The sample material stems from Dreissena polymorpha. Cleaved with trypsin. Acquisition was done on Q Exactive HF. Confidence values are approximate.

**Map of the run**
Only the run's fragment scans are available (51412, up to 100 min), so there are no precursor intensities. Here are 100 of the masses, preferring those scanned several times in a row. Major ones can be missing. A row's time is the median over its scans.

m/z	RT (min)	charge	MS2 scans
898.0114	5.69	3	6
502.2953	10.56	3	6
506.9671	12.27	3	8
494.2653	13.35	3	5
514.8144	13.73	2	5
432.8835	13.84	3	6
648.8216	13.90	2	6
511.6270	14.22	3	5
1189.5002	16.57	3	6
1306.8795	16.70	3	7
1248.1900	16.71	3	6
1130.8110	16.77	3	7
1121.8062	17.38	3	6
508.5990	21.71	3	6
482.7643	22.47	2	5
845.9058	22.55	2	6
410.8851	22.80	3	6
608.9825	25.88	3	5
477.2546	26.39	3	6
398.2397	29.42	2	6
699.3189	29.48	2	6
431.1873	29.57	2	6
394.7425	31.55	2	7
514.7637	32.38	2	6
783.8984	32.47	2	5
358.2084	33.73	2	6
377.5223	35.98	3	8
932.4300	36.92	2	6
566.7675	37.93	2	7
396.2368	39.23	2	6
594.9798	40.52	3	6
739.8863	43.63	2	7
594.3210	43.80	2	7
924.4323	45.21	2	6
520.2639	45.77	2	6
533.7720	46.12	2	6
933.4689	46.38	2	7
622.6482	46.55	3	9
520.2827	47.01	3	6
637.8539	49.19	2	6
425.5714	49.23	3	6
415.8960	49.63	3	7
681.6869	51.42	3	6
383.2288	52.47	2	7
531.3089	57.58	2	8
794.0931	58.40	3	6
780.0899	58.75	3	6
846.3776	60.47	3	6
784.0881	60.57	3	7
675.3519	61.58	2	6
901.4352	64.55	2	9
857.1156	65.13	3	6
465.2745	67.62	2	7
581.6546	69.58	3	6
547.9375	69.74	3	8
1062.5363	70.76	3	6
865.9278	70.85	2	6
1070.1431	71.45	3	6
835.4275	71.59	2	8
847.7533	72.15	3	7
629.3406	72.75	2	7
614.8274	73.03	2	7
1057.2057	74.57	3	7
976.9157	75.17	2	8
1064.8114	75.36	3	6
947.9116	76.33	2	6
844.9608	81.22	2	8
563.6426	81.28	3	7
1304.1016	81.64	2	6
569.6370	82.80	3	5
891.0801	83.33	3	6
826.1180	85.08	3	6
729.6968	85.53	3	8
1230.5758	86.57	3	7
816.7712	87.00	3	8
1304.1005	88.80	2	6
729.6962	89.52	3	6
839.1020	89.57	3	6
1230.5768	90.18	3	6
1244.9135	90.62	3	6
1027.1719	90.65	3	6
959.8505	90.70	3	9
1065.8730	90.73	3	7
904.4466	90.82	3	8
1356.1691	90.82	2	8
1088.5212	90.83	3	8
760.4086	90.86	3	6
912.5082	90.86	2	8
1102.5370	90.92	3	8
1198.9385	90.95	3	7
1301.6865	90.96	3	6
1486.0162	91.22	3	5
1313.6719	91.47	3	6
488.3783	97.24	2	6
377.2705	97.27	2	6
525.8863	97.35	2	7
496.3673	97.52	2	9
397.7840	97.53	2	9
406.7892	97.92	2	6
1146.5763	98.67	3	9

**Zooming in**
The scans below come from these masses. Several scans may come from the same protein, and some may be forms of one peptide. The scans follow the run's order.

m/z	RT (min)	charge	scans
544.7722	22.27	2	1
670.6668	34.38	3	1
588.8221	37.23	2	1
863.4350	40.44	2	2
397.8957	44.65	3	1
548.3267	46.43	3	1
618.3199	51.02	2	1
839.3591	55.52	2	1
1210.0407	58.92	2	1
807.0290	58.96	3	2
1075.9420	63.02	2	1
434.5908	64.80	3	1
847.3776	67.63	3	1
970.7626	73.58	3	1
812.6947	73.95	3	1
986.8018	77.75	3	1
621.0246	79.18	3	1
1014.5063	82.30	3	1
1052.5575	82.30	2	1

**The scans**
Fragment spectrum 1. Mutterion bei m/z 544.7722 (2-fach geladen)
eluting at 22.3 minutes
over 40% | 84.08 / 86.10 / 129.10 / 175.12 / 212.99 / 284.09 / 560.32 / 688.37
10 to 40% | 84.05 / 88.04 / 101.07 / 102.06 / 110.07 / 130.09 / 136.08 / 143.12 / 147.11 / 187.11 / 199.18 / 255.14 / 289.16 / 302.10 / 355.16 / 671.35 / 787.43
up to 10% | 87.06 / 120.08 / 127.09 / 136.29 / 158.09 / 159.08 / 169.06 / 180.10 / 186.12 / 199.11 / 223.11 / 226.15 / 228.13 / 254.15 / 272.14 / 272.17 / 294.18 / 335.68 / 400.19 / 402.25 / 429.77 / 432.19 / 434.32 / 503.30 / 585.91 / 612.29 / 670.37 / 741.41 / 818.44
Leading candidate: EGDVQGTINR (0.99)
What each peak is: {"175.12": "y1 +R", "289.16": "y2 +N", "402.25": "y3 +I", "503.30": "y4 +T", "560.32": "y5 +G", "688.37": "y6 +Q", "787.43": "y7 +V", "302.10": "b3 +EGD", "158.09": "y1-NH3", "272.14": "y2-NH3", "670.37": "y6-H2O", "671.35": "y6-NH3", "335.68": "y6-H2O²⁺", "169.06": "b2-H2O", "284.09": "b3-H2O", "102.06": "a1", "159.08": "a2", "228.13": "internal-VQ", "400.19": "internal-GDVQ", "84.05": "E-H2O immonium", "86.10": "L/I immonium", "87.06": "N immonium", "88.04": "D immonium", "101.07": "Q immonium"}

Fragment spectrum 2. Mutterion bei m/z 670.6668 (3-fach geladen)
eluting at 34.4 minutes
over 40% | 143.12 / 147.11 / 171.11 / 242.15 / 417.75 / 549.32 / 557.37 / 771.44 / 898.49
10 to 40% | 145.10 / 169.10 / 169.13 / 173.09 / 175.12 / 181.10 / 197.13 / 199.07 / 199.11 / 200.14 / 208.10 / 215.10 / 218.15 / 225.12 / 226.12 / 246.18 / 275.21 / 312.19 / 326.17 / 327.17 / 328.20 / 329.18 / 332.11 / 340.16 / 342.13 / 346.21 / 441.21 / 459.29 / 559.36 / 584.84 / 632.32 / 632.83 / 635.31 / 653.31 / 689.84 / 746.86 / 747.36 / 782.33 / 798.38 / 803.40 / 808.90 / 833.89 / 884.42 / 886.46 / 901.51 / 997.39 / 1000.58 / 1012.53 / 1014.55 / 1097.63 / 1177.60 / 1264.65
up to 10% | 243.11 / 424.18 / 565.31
Leading candidate: not identified

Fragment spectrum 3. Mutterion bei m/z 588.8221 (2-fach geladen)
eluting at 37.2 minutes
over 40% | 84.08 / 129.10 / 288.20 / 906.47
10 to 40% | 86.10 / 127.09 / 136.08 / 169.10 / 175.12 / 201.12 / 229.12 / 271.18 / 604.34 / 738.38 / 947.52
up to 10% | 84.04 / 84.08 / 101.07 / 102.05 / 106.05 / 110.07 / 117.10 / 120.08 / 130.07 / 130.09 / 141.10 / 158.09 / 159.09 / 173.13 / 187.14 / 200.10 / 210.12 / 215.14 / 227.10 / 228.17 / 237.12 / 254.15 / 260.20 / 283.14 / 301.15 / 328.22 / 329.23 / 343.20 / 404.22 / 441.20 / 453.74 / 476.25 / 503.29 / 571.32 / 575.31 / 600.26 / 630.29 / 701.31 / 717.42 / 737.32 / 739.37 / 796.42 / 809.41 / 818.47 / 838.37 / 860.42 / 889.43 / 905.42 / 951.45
Leading candidate: VEETITVTAGR with an M+1 precursor (0.99)
What each peak is: {"175.12": "y1 +R", "404.22": "y4 +TAG", "503.29": "y5 +V", "604.34": "y6 +T", "717.42": "y7 +I", "818.47": "y8 +T", "947.52": "y9 +E", "229.12": "b2 +VE", "158.09": "y1-NH3", "441.20": "b4-H2O", "201.12": "a2", "84.04": "E-H2O immonium", "86.10": "L/I immonium", "102.05": "E immonium"}

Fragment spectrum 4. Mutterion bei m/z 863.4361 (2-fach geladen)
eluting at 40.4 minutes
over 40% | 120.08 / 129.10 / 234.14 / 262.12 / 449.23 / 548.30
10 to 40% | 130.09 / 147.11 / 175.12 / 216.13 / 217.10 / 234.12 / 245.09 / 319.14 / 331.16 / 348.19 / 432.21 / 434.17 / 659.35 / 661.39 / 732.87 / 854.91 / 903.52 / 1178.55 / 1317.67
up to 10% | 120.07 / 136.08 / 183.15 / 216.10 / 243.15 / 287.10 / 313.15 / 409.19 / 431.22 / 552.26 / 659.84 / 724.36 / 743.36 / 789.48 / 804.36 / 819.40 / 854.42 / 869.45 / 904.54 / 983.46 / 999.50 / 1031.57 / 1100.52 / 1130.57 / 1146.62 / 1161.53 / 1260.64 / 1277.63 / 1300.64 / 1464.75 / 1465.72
Leading candidate: FNFGNDQNKIVTNSK (0.75)
What each peak is: {"147.11": "y1 +K", "234.14": "y2 +S", "348.19": "y3 +N", "449.23": "y4 +T", "548.30": "y5 +V", "661.39": "y6 +I", "789.48": "y7 +K", "903.52": "y8 +N", "1031.57": "y9 +Q", "1146.62": "y10 +D", "1260.64": "y11 +N", "1317.67": "y12 +G", "1464.75": "y13 +F", "732.87": "y13²⁺", "262.12": "b2 +FN", "409.19": "b3 +F", "1178.55": "b10", "1277.63": "b11 +V", "129.10": "y1-H2O", "130.09": "y1-NH3", "216.13": "y2-H2O", "331.16": "y3-NH3", "431.22": "y4-H2O", "432.21": "y4-NH3", "1300.64": "y12-NH3", "724.36": "y13-NH3²⁺", "245.09": "b2-NH3", "1161.53": "b10-NH3", "234.12": "a2", "854.42": "prec-H2O²⁺", "854.91": "prec-NH3²⁺", "216.10": "internal-TN", "243.15": "internal-NK", "319.14": "internal-NFG", "434.17": "internal-FGND", "120.08": "F immonium"}

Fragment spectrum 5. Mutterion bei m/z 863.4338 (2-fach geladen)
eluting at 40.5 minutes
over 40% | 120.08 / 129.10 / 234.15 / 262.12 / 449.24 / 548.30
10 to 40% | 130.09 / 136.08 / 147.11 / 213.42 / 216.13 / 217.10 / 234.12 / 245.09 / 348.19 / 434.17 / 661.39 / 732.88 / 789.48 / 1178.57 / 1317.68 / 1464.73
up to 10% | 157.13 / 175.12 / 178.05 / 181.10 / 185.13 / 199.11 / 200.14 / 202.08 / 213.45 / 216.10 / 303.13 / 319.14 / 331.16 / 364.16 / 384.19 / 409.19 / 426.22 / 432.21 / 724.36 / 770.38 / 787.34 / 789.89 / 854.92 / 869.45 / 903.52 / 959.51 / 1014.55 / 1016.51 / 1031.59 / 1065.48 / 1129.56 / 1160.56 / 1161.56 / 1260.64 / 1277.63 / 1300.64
Leading candidate: FNFGNDQNKIVTNSK (0.75)
What each peak is: {"147.11": "y1 +K", "234.15": "y2 +S", "348.19": "y3 +N", "449.24": "y4 +T", "548.30": "y5 +V", "661.39": "y6 +I", "789.48": "y7 +K", "903.52": "y8 +N", "1031.59": "y9 +Q", "1260.64": "y11 +ND", "1317.68": "y12 +G", "1464.73": "y13 +F", "732.88": "y13²⁺", "789.89": "y14²⁺ +N", "262.12": "b2 +FN", "409.19": "b3 +F", "1065.48": "b9", "1178.57": "b10 +I", "1277.63": "b11 +V", "129.10": "y1-H2O", "130.09": "y1-NH3", "216.13": "y2-H2O", "331.16": "y3-NH3", "432.21": "y4-NH3", "1014.55": "y9-NH3", "1300.64": "y12-NH3", "724.36": "y13-NH3²⁺", "245.09": "b2-NH3", "1160.56": "b10-H2O", "234.12": "a2", "854.92": "prec-NH3²⁺", "202.08": "internal-NS", "216.10": "internal-TN", "303.13": "internal-TNS", "319.14": "internal-NFG", "434.17": "internal-FGND", "120.08": "F immonium", "1161.56": "b10-H2O+i"}

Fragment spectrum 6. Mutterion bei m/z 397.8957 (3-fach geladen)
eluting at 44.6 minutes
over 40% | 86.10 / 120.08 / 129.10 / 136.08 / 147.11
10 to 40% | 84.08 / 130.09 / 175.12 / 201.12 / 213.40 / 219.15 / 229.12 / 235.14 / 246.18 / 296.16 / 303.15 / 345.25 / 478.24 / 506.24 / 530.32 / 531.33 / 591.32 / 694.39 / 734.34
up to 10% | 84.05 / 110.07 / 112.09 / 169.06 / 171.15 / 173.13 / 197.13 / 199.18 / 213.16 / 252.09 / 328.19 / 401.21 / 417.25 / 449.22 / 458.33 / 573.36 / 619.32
Leading candidate: YREGLDLVVK (0.99)
What each peak is: {"147.11": "y1 +K", "246.18": "y2 +V", "345.25": "y3 +V", "173.13": "y3²⁺", "458.33": "y4 +L", "573.36": "y5 +D", "506.24": "b4", "619.32": "b5 +L", "734.34": "b6 +D", "129.10": "y1-H2O", "130.09": "y1-NH3", "303.15": "b2-NH3", "478.24": "a4", "591.32": "a5", "201.12": "internal-LD-CO", "213.16": "internal-LV", "229.12": "internal-LD", "328.19": "internal-DLV", "84.05": "E-H2O immonium", "84.08": "K-NH3 immonium", "86.10": "L/I immonium", "112.09": "R-NH3 immonium", "136.08": "Y immonium"}

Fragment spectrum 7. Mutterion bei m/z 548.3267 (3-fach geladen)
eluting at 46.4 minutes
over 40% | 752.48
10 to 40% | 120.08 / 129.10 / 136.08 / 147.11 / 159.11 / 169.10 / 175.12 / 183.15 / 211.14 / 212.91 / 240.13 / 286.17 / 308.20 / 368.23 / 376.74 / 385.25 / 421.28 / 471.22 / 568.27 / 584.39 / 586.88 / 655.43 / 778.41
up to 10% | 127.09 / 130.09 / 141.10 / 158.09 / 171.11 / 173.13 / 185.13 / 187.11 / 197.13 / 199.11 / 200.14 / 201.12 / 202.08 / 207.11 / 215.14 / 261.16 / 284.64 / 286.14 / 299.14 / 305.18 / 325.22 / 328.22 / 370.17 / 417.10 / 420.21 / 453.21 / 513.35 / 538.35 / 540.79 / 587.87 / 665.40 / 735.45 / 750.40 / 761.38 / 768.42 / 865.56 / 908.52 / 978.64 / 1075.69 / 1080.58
Leading candidate: TPSNAPPLLPAAKPIR (0.99)
What each peak is: {"175.12": "y1 +R", "385.25": "y3 +PI", "513.35": "y4 +K", "584.39": "y5 +A", "655.43": "y6 +A", "328.22": "y6²⁺", "752.48": "y7 +P", "376.74": "y7²⁺", "865.56": "y8 +L", "978.64": "y9 +L", "1075.69": "y10 +P", "538.35": "y10²⁺", "586.88": "y11²⁺ +P", "199.11": "b2 +TP", "286.14": "b3 +S", "471.22": "b5 +NA", "568.27": "b6 +P", "778.41": "b8 +PL", "158.09": "y1-NH3", "368.23": "y3-NH3", "735.45": "y7-NH3", "453.21": "b5-H2O", "761.38": "b8-NH3", "171.11": "a2", "141.10": "internal-AP-CO", "169.10": "internal-AP", "183.15": "internal-PL-CO", "200.14": "internal-AK", "202.08": "internal-SN", "211.14": "internal-PL", "240.13": "internal-PAA", "299.14": "internal-PSN", "308.20": "internal-PPL", "370.17": "internal-PSNA", "421.28": "internal-PPLL"}

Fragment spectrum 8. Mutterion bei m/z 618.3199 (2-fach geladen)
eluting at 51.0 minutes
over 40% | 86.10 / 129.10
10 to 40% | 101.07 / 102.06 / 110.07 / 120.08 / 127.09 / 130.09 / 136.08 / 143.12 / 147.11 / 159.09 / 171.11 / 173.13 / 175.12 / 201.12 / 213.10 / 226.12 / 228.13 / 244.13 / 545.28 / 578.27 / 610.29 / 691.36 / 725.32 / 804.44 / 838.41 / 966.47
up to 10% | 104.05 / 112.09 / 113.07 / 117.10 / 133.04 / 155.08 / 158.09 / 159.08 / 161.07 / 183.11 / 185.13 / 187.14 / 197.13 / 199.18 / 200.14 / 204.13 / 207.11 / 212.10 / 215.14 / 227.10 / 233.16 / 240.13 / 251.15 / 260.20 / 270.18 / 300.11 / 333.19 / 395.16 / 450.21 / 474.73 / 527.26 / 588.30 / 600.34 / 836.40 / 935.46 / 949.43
Leading candidate: GLVQLDNYGTR (0.99)
What each peak is: {"175.12": "y1 +R", "333.19": "y3 +GT", "610.29": "y5 +NY", "725.32": "y6 +D", "838.41": "y7 +L", "966.47": "y8 +Q", "171.11": "b2 +GL", "270.18": "b3 +V", "158.09": "y1-NH3", "949.43": "y8-NH3", "474.73": "y8-H2O²⁺", "143.12": "a2", "86.10": "L/I immonium", "101.07": "Q immonium", "112.09": "R-NH3 immonium", "136.08": "Y immonium"}

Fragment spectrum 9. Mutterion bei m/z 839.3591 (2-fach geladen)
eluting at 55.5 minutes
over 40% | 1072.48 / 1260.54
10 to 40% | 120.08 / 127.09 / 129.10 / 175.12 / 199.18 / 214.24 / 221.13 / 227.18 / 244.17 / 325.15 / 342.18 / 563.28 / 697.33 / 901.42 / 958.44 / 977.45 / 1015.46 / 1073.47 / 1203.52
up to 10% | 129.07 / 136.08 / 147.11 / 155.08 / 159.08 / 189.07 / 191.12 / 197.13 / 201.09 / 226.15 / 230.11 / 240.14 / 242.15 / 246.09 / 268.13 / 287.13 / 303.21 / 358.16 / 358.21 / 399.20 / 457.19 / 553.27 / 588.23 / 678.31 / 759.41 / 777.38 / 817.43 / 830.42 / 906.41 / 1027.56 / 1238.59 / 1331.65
Leading candidate: TGAGMGMGGGGFGSSSFGR (0.99)
What each peak is: {"175.12": "y1 +R", "553.27": "y5", "697.33": "y7 +GS", "901.42": "y9 +GF", "958.44": "y10 +G", "1015.46": "y11 +G", "1072.48": "y12 +G", "1203.52": "y13 +M", "1260.54": "y14 +G", "159.08": "b2 +TG", "230.11": "b3 +A", "287.13": "b4 +G", "457.19": "b6-H2O", "588.23": "b7-H2O", "129.07": "internal-GA", "189.07": "internal-GM", "120.08": "F immonium"}

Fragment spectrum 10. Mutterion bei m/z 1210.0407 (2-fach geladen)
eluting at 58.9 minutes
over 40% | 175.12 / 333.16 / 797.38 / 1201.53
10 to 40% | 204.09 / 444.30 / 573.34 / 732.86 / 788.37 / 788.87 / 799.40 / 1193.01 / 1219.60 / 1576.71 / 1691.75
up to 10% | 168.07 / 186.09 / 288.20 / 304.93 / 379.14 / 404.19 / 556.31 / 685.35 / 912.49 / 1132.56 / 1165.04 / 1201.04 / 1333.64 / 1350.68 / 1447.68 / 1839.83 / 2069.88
Leading candidate: NAFAC[+57.0215]FDENNSGYINEERLR (0.99)
What each peak is: {"175.12": "y1 +R", "288.20": "y2 +L", "444.30": "y3 +R", "573.34": "y4 +E", "1350.68": "y11", "732.86": "y12²⁺ +N", "797.38": "y13²⁺ +E", "186.09": "b2 +NA", "333.16": "b3 +F", "404.19": "b4 +A", "556.31": "y4-NH3", "685.35": "y5-NH3", "799.40": "y6-NH3", "912.49": "y7-NH3", "1219.60": "y10-NH3", "1333.64": "y11-NH3", "1447.68": "y12-NH3", "788.37": "y13-H2O²⁺", "788.87": "y13-NH3²⁺", "1691.75": "y14-NH3", "2069.88": "y17-NH3", "1201.04": "prec-H2O²⁺", "1201.53": "prec-NH3²⁺", "379.14": "internal-FAC[+57.0215]"}

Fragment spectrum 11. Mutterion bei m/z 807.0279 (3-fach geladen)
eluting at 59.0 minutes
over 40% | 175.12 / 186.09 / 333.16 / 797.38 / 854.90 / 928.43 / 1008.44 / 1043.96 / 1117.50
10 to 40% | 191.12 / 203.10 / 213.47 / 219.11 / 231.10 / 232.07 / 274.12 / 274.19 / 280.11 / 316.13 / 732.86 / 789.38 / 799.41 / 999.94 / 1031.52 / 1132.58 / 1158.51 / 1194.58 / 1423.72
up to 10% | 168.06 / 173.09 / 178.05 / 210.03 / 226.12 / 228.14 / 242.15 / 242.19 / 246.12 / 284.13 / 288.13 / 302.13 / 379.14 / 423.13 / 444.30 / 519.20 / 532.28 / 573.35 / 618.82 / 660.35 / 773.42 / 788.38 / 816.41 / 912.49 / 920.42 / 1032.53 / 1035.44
The same neutral mass as scan 10, at another charge and at about the same time. Shared peaks include that scan's b2, b3, y1, y3, y4, y12²⁺ and y13²⁺.
Leading candidate: NAFAC[+57.0215]FDENNSGYINEERLR (0.99)
What each peak is: {"175.12": "y1 +R", "444.30": "y3 +RL", "573.35": "y4 +E", "618.82": "y10²⁺", "732.86": "y12²⁺ +NN", "797.38": "y13²⁺ +E", "854.90": "y14²⁺ +D", "928.43": "y15²⁺ +F", "1008.44": "y16²⁺ +C[+57.0215]", "1043.96": "y17²⁺ +A", "1117.50": "y18²⁺ +F", "186.09": "b2 +NA", "333.16": "b3 +F", "799.41": "y6-NH3", "912.49": "y7-NH3", "1132.58": "y9-NH3", "788.38": "y13-H2O²⁺", "999.94": "y16-NH3²⁺", "1035.44": "y17-NH3²⁺", "316.13": "b3-NH3", "191.12": "internal-AF-CO", "219.11": "internal-AF", "228.14": "internal-IN", "232.07": "internal-AC[+57.0215]", "379.14": "internal-FAC[+57.0215]", "423.13": "internal-C[+57.0215]FD"}

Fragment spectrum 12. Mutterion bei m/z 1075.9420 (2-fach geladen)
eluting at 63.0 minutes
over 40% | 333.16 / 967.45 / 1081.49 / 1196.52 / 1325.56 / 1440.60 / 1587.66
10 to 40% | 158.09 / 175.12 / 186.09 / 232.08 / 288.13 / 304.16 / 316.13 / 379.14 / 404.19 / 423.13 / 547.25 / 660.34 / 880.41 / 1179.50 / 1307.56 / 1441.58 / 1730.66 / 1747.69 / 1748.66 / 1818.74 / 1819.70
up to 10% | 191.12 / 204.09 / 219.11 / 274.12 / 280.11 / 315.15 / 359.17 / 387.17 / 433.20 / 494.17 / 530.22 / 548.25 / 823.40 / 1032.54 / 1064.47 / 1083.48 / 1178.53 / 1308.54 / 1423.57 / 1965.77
Compared with scan 11, the neutral mass is about 268.19 Da lighter. Shared peaks include scan 11's b2, b3 and y1.
Leading candidate: NAFAC[+57.0215]FDEN[+0.9840]NSGYINEER (0.95)
What each peak is: {"175.12": "y1 +R", "304.16": "y2 +E", "433.20": "y3 +E", "547.25": "y4 +N", "660.34": "y5 +I", "823.40": "y6 +Y", "880.41": "y7 +G", "967.45": "y8 +S", "1081.49": "y9 +N", "1196.52": "y10 +N[+0.9840]", "1325.56": "y11 +E", "1440.60": "y12 +D", "1587.66": "y13 +F", "1747.69": "y14 +C[+57.0215]", "1818.74": "y15 +A", "1965.77": "y16 +F", "186.09": "b2 +NA", "333.16": "b3 +F", "404.19": "b4 +A", "530.22": "y4-NH3", "1064.47": "y9-NH3", "1178.53": "y10-H2O", "1179.50": "y10-NH3", "1307.56": "y11-H2O", "1308.54": "y11-NH3", "1423.57": "y12-NH3", "1730.66": "y14-NH3", "315.15": "b3-H2O", "316.13": "b3-NH3", "387.17": "b4-NH3", "158.09": "a2", "191.12": "internal-AF-CO", "219.11": "internal-AF", "232.08": "internal-AC[+57.0215]", "379.14": "internal-FAC[+57.0215]", "423.13": "internal-C[+57.0215]FD", "494.17": "internal-AC[+57.0215]FD"}

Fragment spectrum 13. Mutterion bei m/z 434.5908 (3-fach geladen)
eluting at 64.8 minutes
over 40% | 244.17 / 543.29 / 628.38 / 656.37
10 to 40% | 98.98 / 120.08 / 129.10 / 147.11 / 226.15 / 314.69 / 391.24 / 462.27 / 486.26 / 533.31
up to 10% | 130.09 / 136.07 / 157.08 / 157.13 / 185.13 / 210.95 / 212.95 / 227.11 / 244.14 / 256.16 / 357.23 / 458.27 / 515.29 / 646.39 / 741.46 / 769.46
Leading candidate: SRIEGLLAAFPK (0.99)
What each peak is: {"147.11": "y1 +K", "244.17": "y2 +P", "391.24": "y3 +F", "462.27": "y4 +A", "533.31": "y5 +A", "646.39": "y6 +L", "244.14": "b2 +SR", "357.23": "b3 +I", "486.26": "b4 +E", "543.29": "b5 +G", "656.37": "b6 +L", "769.46": "b7 +L", "129.10": "y1-H2O", "130.09": "y1-NH3", "226.15": "y2-H2O", "227.11": "b2-NH3", "458.27": "a4", "515.29": "a5", "628.38": "a6", "741.46": "a7", "157.13": "internal-LA-CO", "185.13": "internal-LA", "256.16": "internal-LAA", "120.08": "F immonium"}

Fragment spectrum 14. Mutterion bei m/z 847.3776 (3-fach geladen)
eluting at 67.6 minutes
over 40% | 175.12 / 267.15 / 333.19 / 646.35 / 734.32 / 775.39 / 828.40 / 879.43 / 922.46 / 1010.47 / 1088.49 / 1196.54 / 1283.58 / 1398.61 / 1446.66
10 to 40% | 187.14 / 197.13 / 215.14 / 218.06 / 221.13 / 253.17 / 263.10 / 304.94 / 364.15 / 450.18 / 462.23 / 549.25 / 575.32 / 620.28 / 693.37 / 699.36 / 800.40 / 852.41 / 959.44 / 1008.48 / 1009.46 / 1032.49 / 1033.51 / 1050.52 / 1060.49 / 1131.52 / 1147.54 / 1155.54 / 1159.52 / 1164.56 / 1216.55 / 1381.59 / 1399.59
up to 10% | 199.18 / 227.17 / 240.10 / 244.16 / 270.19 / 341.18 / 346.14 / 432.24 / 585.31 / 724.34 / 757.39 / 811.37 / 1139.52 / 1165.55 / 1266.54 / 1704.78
Leading candidate: IRWENEMEAGC[+57.0215]NQFEALEGTR (0.99)
What each peak is: {"175.12": "y1 +R", "333.19": "y3 +GT", "462.23": "y4 +E", "575.32": "y5 +L", "646.35": "y6 +A", "775.39": "y7 +E", "922.46": "y8 +F", "1050.52": "y9 +Q", "1164.56": "y10 +N", "270.19": "b2 +IR", "585.31": "b4 +WE", "699.36": "b5 +N", "828.40": "b6 +E", "959.44": "b7 +M", "1088.49": "b8 +E", "1159.52": "b9 +A", "1216.55": "b10 +G", "757.39": "y7-H2O", "1147.54": "y10-NH3", "253.17": "b2-NH3", "811.37": "b6-NH3", "800.40": "a6", "1060.49": "a8", "1131.52": "a9", "218.06": "internal-GC[+57.0215]"}

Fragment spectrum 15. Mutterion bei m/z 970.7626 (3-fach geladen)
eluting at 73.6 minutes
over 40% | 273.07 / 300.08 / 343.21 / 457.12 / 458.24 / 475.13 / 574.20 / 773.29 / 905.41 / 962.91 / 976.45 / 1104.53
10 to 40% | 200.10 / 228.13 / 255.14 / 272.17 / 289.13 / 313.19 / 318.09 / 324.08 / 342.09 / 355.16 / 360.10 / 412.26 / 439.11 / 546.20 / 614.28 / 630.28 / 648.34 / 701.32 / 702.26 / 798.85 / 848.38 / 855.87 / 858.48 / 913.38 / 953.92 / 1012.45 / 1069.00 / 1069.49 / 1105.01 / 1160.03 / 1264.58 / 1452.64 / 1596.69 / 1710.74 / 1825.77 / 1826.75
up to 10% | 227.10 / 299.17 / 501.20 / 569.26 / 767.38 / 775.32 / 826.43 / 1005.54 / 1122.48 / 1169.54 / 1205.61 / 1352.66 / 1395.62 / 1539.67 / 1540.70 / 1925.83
Leading candidate: unassigned
Several fragments fit a peptide of similar m/z: C[+57.0215]DEDVAALVIDNGSGMC[+57.0215]KAGFAGDDAPR [z=3] - y2 272.17, y3 343.21, y4 458.24, y6 630.28, y7 701.32, y9 905.41, y10 976.45, y12 1264.58, y13 1395.62, y14 1452.64, y15 1539.67, y16 1596.69, y17 1710.74

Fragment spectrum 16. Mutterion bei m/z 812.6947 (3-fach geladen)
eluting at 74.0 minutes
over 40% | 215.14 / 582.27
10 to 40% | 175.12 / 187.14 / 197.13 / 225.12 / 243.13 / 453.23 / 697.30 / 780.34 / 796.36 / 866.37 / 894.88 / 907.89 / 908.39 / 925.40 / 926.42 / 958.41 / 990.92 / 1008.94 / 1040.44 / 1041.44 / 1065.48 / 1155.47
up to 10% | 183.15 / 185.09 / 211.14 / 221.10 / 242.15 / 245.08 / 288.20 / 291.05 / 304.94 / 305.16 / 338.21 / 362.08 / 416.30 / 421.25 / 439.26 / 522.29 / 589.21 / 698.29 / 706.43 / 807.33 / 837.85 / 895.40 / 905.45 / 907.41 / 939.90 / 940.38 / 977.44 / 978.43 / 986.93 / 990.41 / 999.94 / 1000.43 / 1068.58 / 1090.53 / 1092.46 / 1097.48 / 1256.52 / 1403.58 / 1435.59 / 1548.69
Leading candidate: ELLTTM[+15.9949]GDRFTDDEVDEMFR (0.99)
What each peak is: {"175.12": "y1 +R", "453.23": "y3 +MF", "582.27": "y4 +E", "697.30": "y5 +D", "796.36": "y6 +V", "925.40": "y7 +E", "1040.44": "y8 +D", "1155.47": "y9 +D", "1256.52": "y10 +T", "1403.58": "y11 +F", "780.34": "y12²⁺ +R", "837.85": "y13²⁺ +D", "866.37": "y14²⁺ +G", "990.41": "y16²⁺ +TM[+15.9949]", "1097.48": "y18²⁺ +LT", "243.13": "b2 +EL", "305.16": "y2-NH3", "907.41": "y7-H2O", "908.39": "y7-NH3", "958.41": "y16-CH4SO²⁺", "1065.48": "y18-CH4SO²⁺", "225.12": "b2-H2O", "338.21": "b3-H2O", "439.26": "b4-H2O", "215.14": "a2", "245.08": "internal-DE", "990.92": "y16²⁺+i", "1041.44": "y8+i"}

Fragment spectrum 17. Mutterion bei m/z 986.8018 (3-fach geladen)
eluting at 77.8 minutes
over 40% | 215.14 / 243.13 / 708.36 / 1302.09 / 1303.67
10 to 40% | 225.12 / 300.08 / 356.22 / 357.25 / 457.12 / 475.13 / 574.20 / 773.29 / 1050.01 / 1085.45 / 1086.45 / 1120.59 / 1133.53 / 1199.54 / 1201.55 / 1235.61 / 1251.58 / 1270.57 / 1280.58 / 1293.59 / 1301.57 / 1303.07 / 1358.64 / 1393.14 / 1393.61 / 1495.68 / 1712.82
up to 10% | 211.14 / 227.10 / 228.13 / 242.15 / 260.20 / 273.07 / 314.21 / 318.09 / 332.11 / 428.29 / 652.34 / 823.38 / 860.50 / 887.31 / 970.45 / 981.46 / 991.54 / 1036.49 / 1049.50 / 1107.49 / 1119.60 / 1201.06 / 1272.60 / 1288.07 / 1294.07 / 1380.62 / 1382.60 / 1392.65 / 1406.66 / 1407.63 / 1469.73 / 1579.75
Against scan 16, the neutral mass is about 522.32 Da heavier. The peaks in common include that scan's b2. Shifted by that mass, divided by the ion's charge: that scan's y16²⁺ to 1251.58 (y21²⁺ here), y18²⁺ to 1358.64 (y23²⁺ here).
Leading candidate: ELLTTMGDRFTDDEVDEMFREAPIK (0.99)
What each peak is: {"260.20": "y2 +IK", "357.25": "y3 +P", "428.29": "y4 +A", "860.50": "y7 +FRE", "991.54": "y8 +M", "1120.59": "y9 +E", "1235.61": "y10 +D", "1049.50": "y17²⁺", "1201.06": "y20²⁺ +MGD", "1251.58": "y21²⁺ +T", "1302.09": "y22²⁺ +T", "1358.64": "y23²⁺ +L", "243.13": "b2 +EL", "356.22": "b3 +L", "1380.62": "b12", "1495.68": "b13 +D", "1201.55": "b20²⁺", "1301.57": "b22²⁺ +EA", "1406.66": "b24²⁺ +PI", "1293.59": "y22-NH3²⁺", "225.12": "b2-H2O", "215.14": "a2", "211.14": "internal-PI", "332.11": "internal-TDD"}

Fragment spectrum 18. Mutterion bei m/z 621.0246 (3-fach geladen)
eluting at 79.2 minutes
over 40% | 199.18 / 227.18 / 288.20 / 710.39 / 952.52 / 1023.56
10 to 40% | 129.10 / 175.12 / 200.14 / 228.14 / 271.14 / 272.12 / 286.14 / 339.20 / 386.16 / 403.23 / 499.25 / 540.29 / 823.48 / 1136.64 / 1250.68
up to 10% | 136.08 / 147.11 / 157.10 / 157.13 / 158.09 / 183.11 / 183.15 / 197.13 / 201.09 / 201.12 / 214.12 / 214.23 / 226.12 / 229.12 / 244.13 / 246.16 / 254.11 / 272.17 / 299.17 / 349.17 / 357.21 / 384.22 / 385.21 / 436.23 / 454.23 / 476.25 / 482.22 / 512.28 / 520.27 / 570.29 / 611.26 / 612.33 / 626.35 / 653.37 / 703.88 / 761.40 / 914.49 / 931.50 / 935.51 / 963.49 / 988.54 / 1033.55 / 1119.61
Leading candidate: ILIDGVNIAEIGLHDLR (0.99)
What each peak is: {"175.12": "y1 +R", "288.20": "y2 +L", "403.23": "y3 +D", "540.29": "y4 +H", "653.37": "y5 +L", "710.39": "y6 +G", "823.48": "y7 +I", "952.52": "y8 +E", "1023.56": "y9 +A", "512.28": "y9²⁺", "1136.64": "y10 +I", "1250.68": "y11 +N", "703.88": "y13²⁺ +GV", "761.40": "y14²⁺ +D", "227.18": "b2 +IL", "158.09": "y1-NH3", "1119.61": "y10-NH3", "199.18": "a2", "129.10": "internal-GV-CO", "157.10": "internal-GV", "200.14": "internal-NI-CO", "201.09": "internal-AE", "201.12": "internal-ID-CO", "214.12": "internal-VN", "228.14": "internal-NI", "229.12": "internal-ID", "271.14": "internal-GVN", "272.12": "internal-DGV", "286.14": "internal-IDG", "299.17": "internal-NIA", "384.22": "internal-GVNI", "385.21": "internal-IDGV", "386.16": "internal-DGVN"}

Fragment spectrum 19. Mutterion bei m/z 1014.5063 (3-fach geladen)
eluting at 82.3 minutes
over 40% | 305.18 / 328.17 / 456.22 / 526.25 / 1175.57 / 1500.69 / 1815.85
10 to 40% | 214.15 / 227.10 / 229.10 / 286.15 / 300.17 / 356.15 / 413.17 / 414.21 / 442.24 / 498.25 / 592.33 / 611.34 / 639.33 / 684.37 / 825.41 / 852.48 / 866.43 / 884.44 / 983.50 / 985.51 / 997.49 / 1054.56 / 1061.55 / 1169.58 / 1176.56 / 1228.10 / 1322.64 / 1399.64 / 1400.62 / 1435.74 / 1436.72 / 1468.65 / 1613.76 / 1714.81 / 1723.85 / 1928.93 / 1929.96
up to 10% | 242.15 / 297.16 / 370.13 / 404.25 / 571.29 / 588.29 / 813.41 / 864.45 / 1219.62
Leading candidate: unidentified
Several fragments fit a peptide of similar m/z: AIDVNREVYDFLSTVSAK [z=2] - y3 305.18, y4 404.25, y6 592.33, y8 852.48, b10 1175.57, b11 1322.64

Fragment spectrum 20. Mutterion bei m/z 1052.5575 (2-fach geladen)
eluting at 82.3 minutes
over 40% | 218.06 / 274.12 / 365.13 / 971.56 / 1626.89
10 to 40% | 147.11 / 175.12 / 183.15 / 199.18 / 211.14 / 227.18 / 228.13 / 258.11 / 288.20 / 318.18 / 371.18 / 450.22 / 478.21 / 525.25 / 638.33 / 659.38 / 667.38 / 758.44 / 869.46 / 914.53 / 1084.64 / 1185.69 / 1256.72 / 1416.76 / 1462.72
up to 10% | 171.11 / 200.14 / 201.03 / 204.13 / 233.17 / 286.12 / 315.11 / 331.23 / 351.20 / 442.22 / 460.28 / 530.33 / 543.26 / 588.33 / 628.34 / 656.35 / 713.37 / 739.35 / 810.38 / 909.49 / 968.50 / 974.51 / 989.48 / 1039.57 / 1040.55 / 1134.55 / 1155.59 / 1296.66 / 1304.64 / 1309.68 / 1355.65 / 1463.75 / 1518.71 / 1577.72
Leading candidate: GC[+57.0215]FLPLC[+57.0215]ATLGGVVAQEAIK (0.90)
What each peak is: {"147.11": "y1 +K", "331.23": "y3 +AI", "460.28": "y4 +E", "588.33": "y5 +Q", "659.38": "y6 +A", "758.44": "y7 +V", "914.53": "y9 +GV", "971.56": "y10 +G", "1084.64": "y11 +L", "1185.69": "y12 +T", "1256.72": "y13 +A", "1416.76": "y14 +C[+57.0215]", "1626.89": "y16 +PL", "218.06": "b2 +GC[+57.0215]", "365.13": "b3 +F", "478.21": "b4 +L", "450.22": "a4", "171.11": "internal-LG", "183.15": "internal-LP-CO", "211.14": "internal-LP", "228.13": "internal-LGG", "258.11": "internal-QE", "371.18": "internal-PLC[+57.0215]", "442.22": "internal-PLC[+57.0215]A", "543.26": "internal-PLC[+57.0215]AT", "656.35": "internal-PLC[+57.0215]ATL"}

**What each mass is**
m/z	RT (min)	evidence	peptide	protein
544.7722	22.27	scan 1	EGDVQGTINR	Ubiquitin-activating enzyme E1 C-terminal domain-containing protein (A0A9D4H8D5)
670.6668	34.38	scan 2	unassigned	-
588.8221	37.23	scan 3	VEETITVTAGR with an M+1 precursor	Coatomer subunit delta (A0A9D3YJ31)
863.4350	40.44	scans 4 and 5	FNFGNDQNKIVTNSK (uncertain)	-
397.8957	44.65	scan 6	YREGLDLVVK	ABC transporter domain-containing protein (A0A9D4LMH2)
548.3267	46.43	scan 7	TPSNAPPLLPAAKPIR	F-BAR domain-containing protein (A0A9D4N4H7)
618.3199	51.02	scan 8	GLVQLDNYGTR	ABC transporter domain-containing protein (A0A9D4LMH2)
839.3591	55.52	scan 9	TGAGMGMGGGGFGSSSFGR	Coatomer subunit delta (A0A9D3YJ31)
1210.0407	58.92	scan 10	NAFAC[+57.0215]FDENNSGYINEERLR	EF-hand domain-containing protein (A0A9D3YE82)
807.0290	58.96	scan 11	NAFAC[+57.0215]FDENNSGYINEERLR	EF-hand domain-containing protein (A0A9D3YE82)
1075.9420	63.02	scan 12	NAFAC[+57.0215]FDEN[+0.9840]NSGYINEER	EF-hand domain-containing protein (A0A9D3YE82)
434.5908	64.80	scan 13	SRIEGLLAAFPK	Coatomer subunit delta (A0A9D3YJ31)
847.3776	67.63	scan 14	IRWENEMEAGC[+57.0215]NQFEALEGTR	F-BAR domain-containing protein (A0A9D4N4H7)
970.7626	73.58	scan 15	unassigned	-
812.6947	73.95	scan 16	ELLTTM[+15.9949]GDRFTDDEVDEMFR	EF-hand domain-containing protein (A0A9D3YE82)
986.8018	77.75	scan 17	ELLTTMGDRFTDDEVDEMFREAPIK	EF-hand domain-containing protein (A0A9D3YE82)
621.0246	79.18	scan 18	ILIDGVNIAEIGLHDLR	ABC transporter domain-containing protein (A0A9D4LMH2)
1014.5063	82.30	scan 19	unassigned	-
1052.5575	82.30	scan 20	GC[+57.0215]FLPLC[+57.0215]ATLGGVVAQEAIK	Ubiquitin-activating enzyme E1 C-terminal domain-containing protein (A0A9D4H8D5)

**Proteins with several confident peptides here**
- Scans 1 and 20: 2 peptides of Ubiquitin-activating enzyme E1 C-terminal domain-containing protein (DPMN_103395, A0A9D4H8D5). These scans cover residues 77-86 and 355-374 of its 1006 residues.
- Scans 3, 9 and 13: 3 peptides of Coatomer subunit delta (DPMN_076445, A0A9D3YJ31). These scans cover residues 4-15, 159-177 and 261-271 of its 494 residues.
- Scans 6, 8 and 18: 3 peptides of ABC transporter domain-containing protein (DPMN_023628, A0A9D4LMH2). These scans cover residues 52-72 and 112-128 of its 293 residues.
- Scans 7 and 14: 2 peptides of F-BAR domain-containing protein (DPMN_011878, A0A9D4N4H7). These scans cover residues 205-225 and 301-316 of its 347 residues.
- Scans 10, 11, 12, 16 and 17: 4 peptides of EF-hand domain-containing protein (DPMN_084397, A0A9D3YE82). These scans cover residues 106-150 of its 172 residues.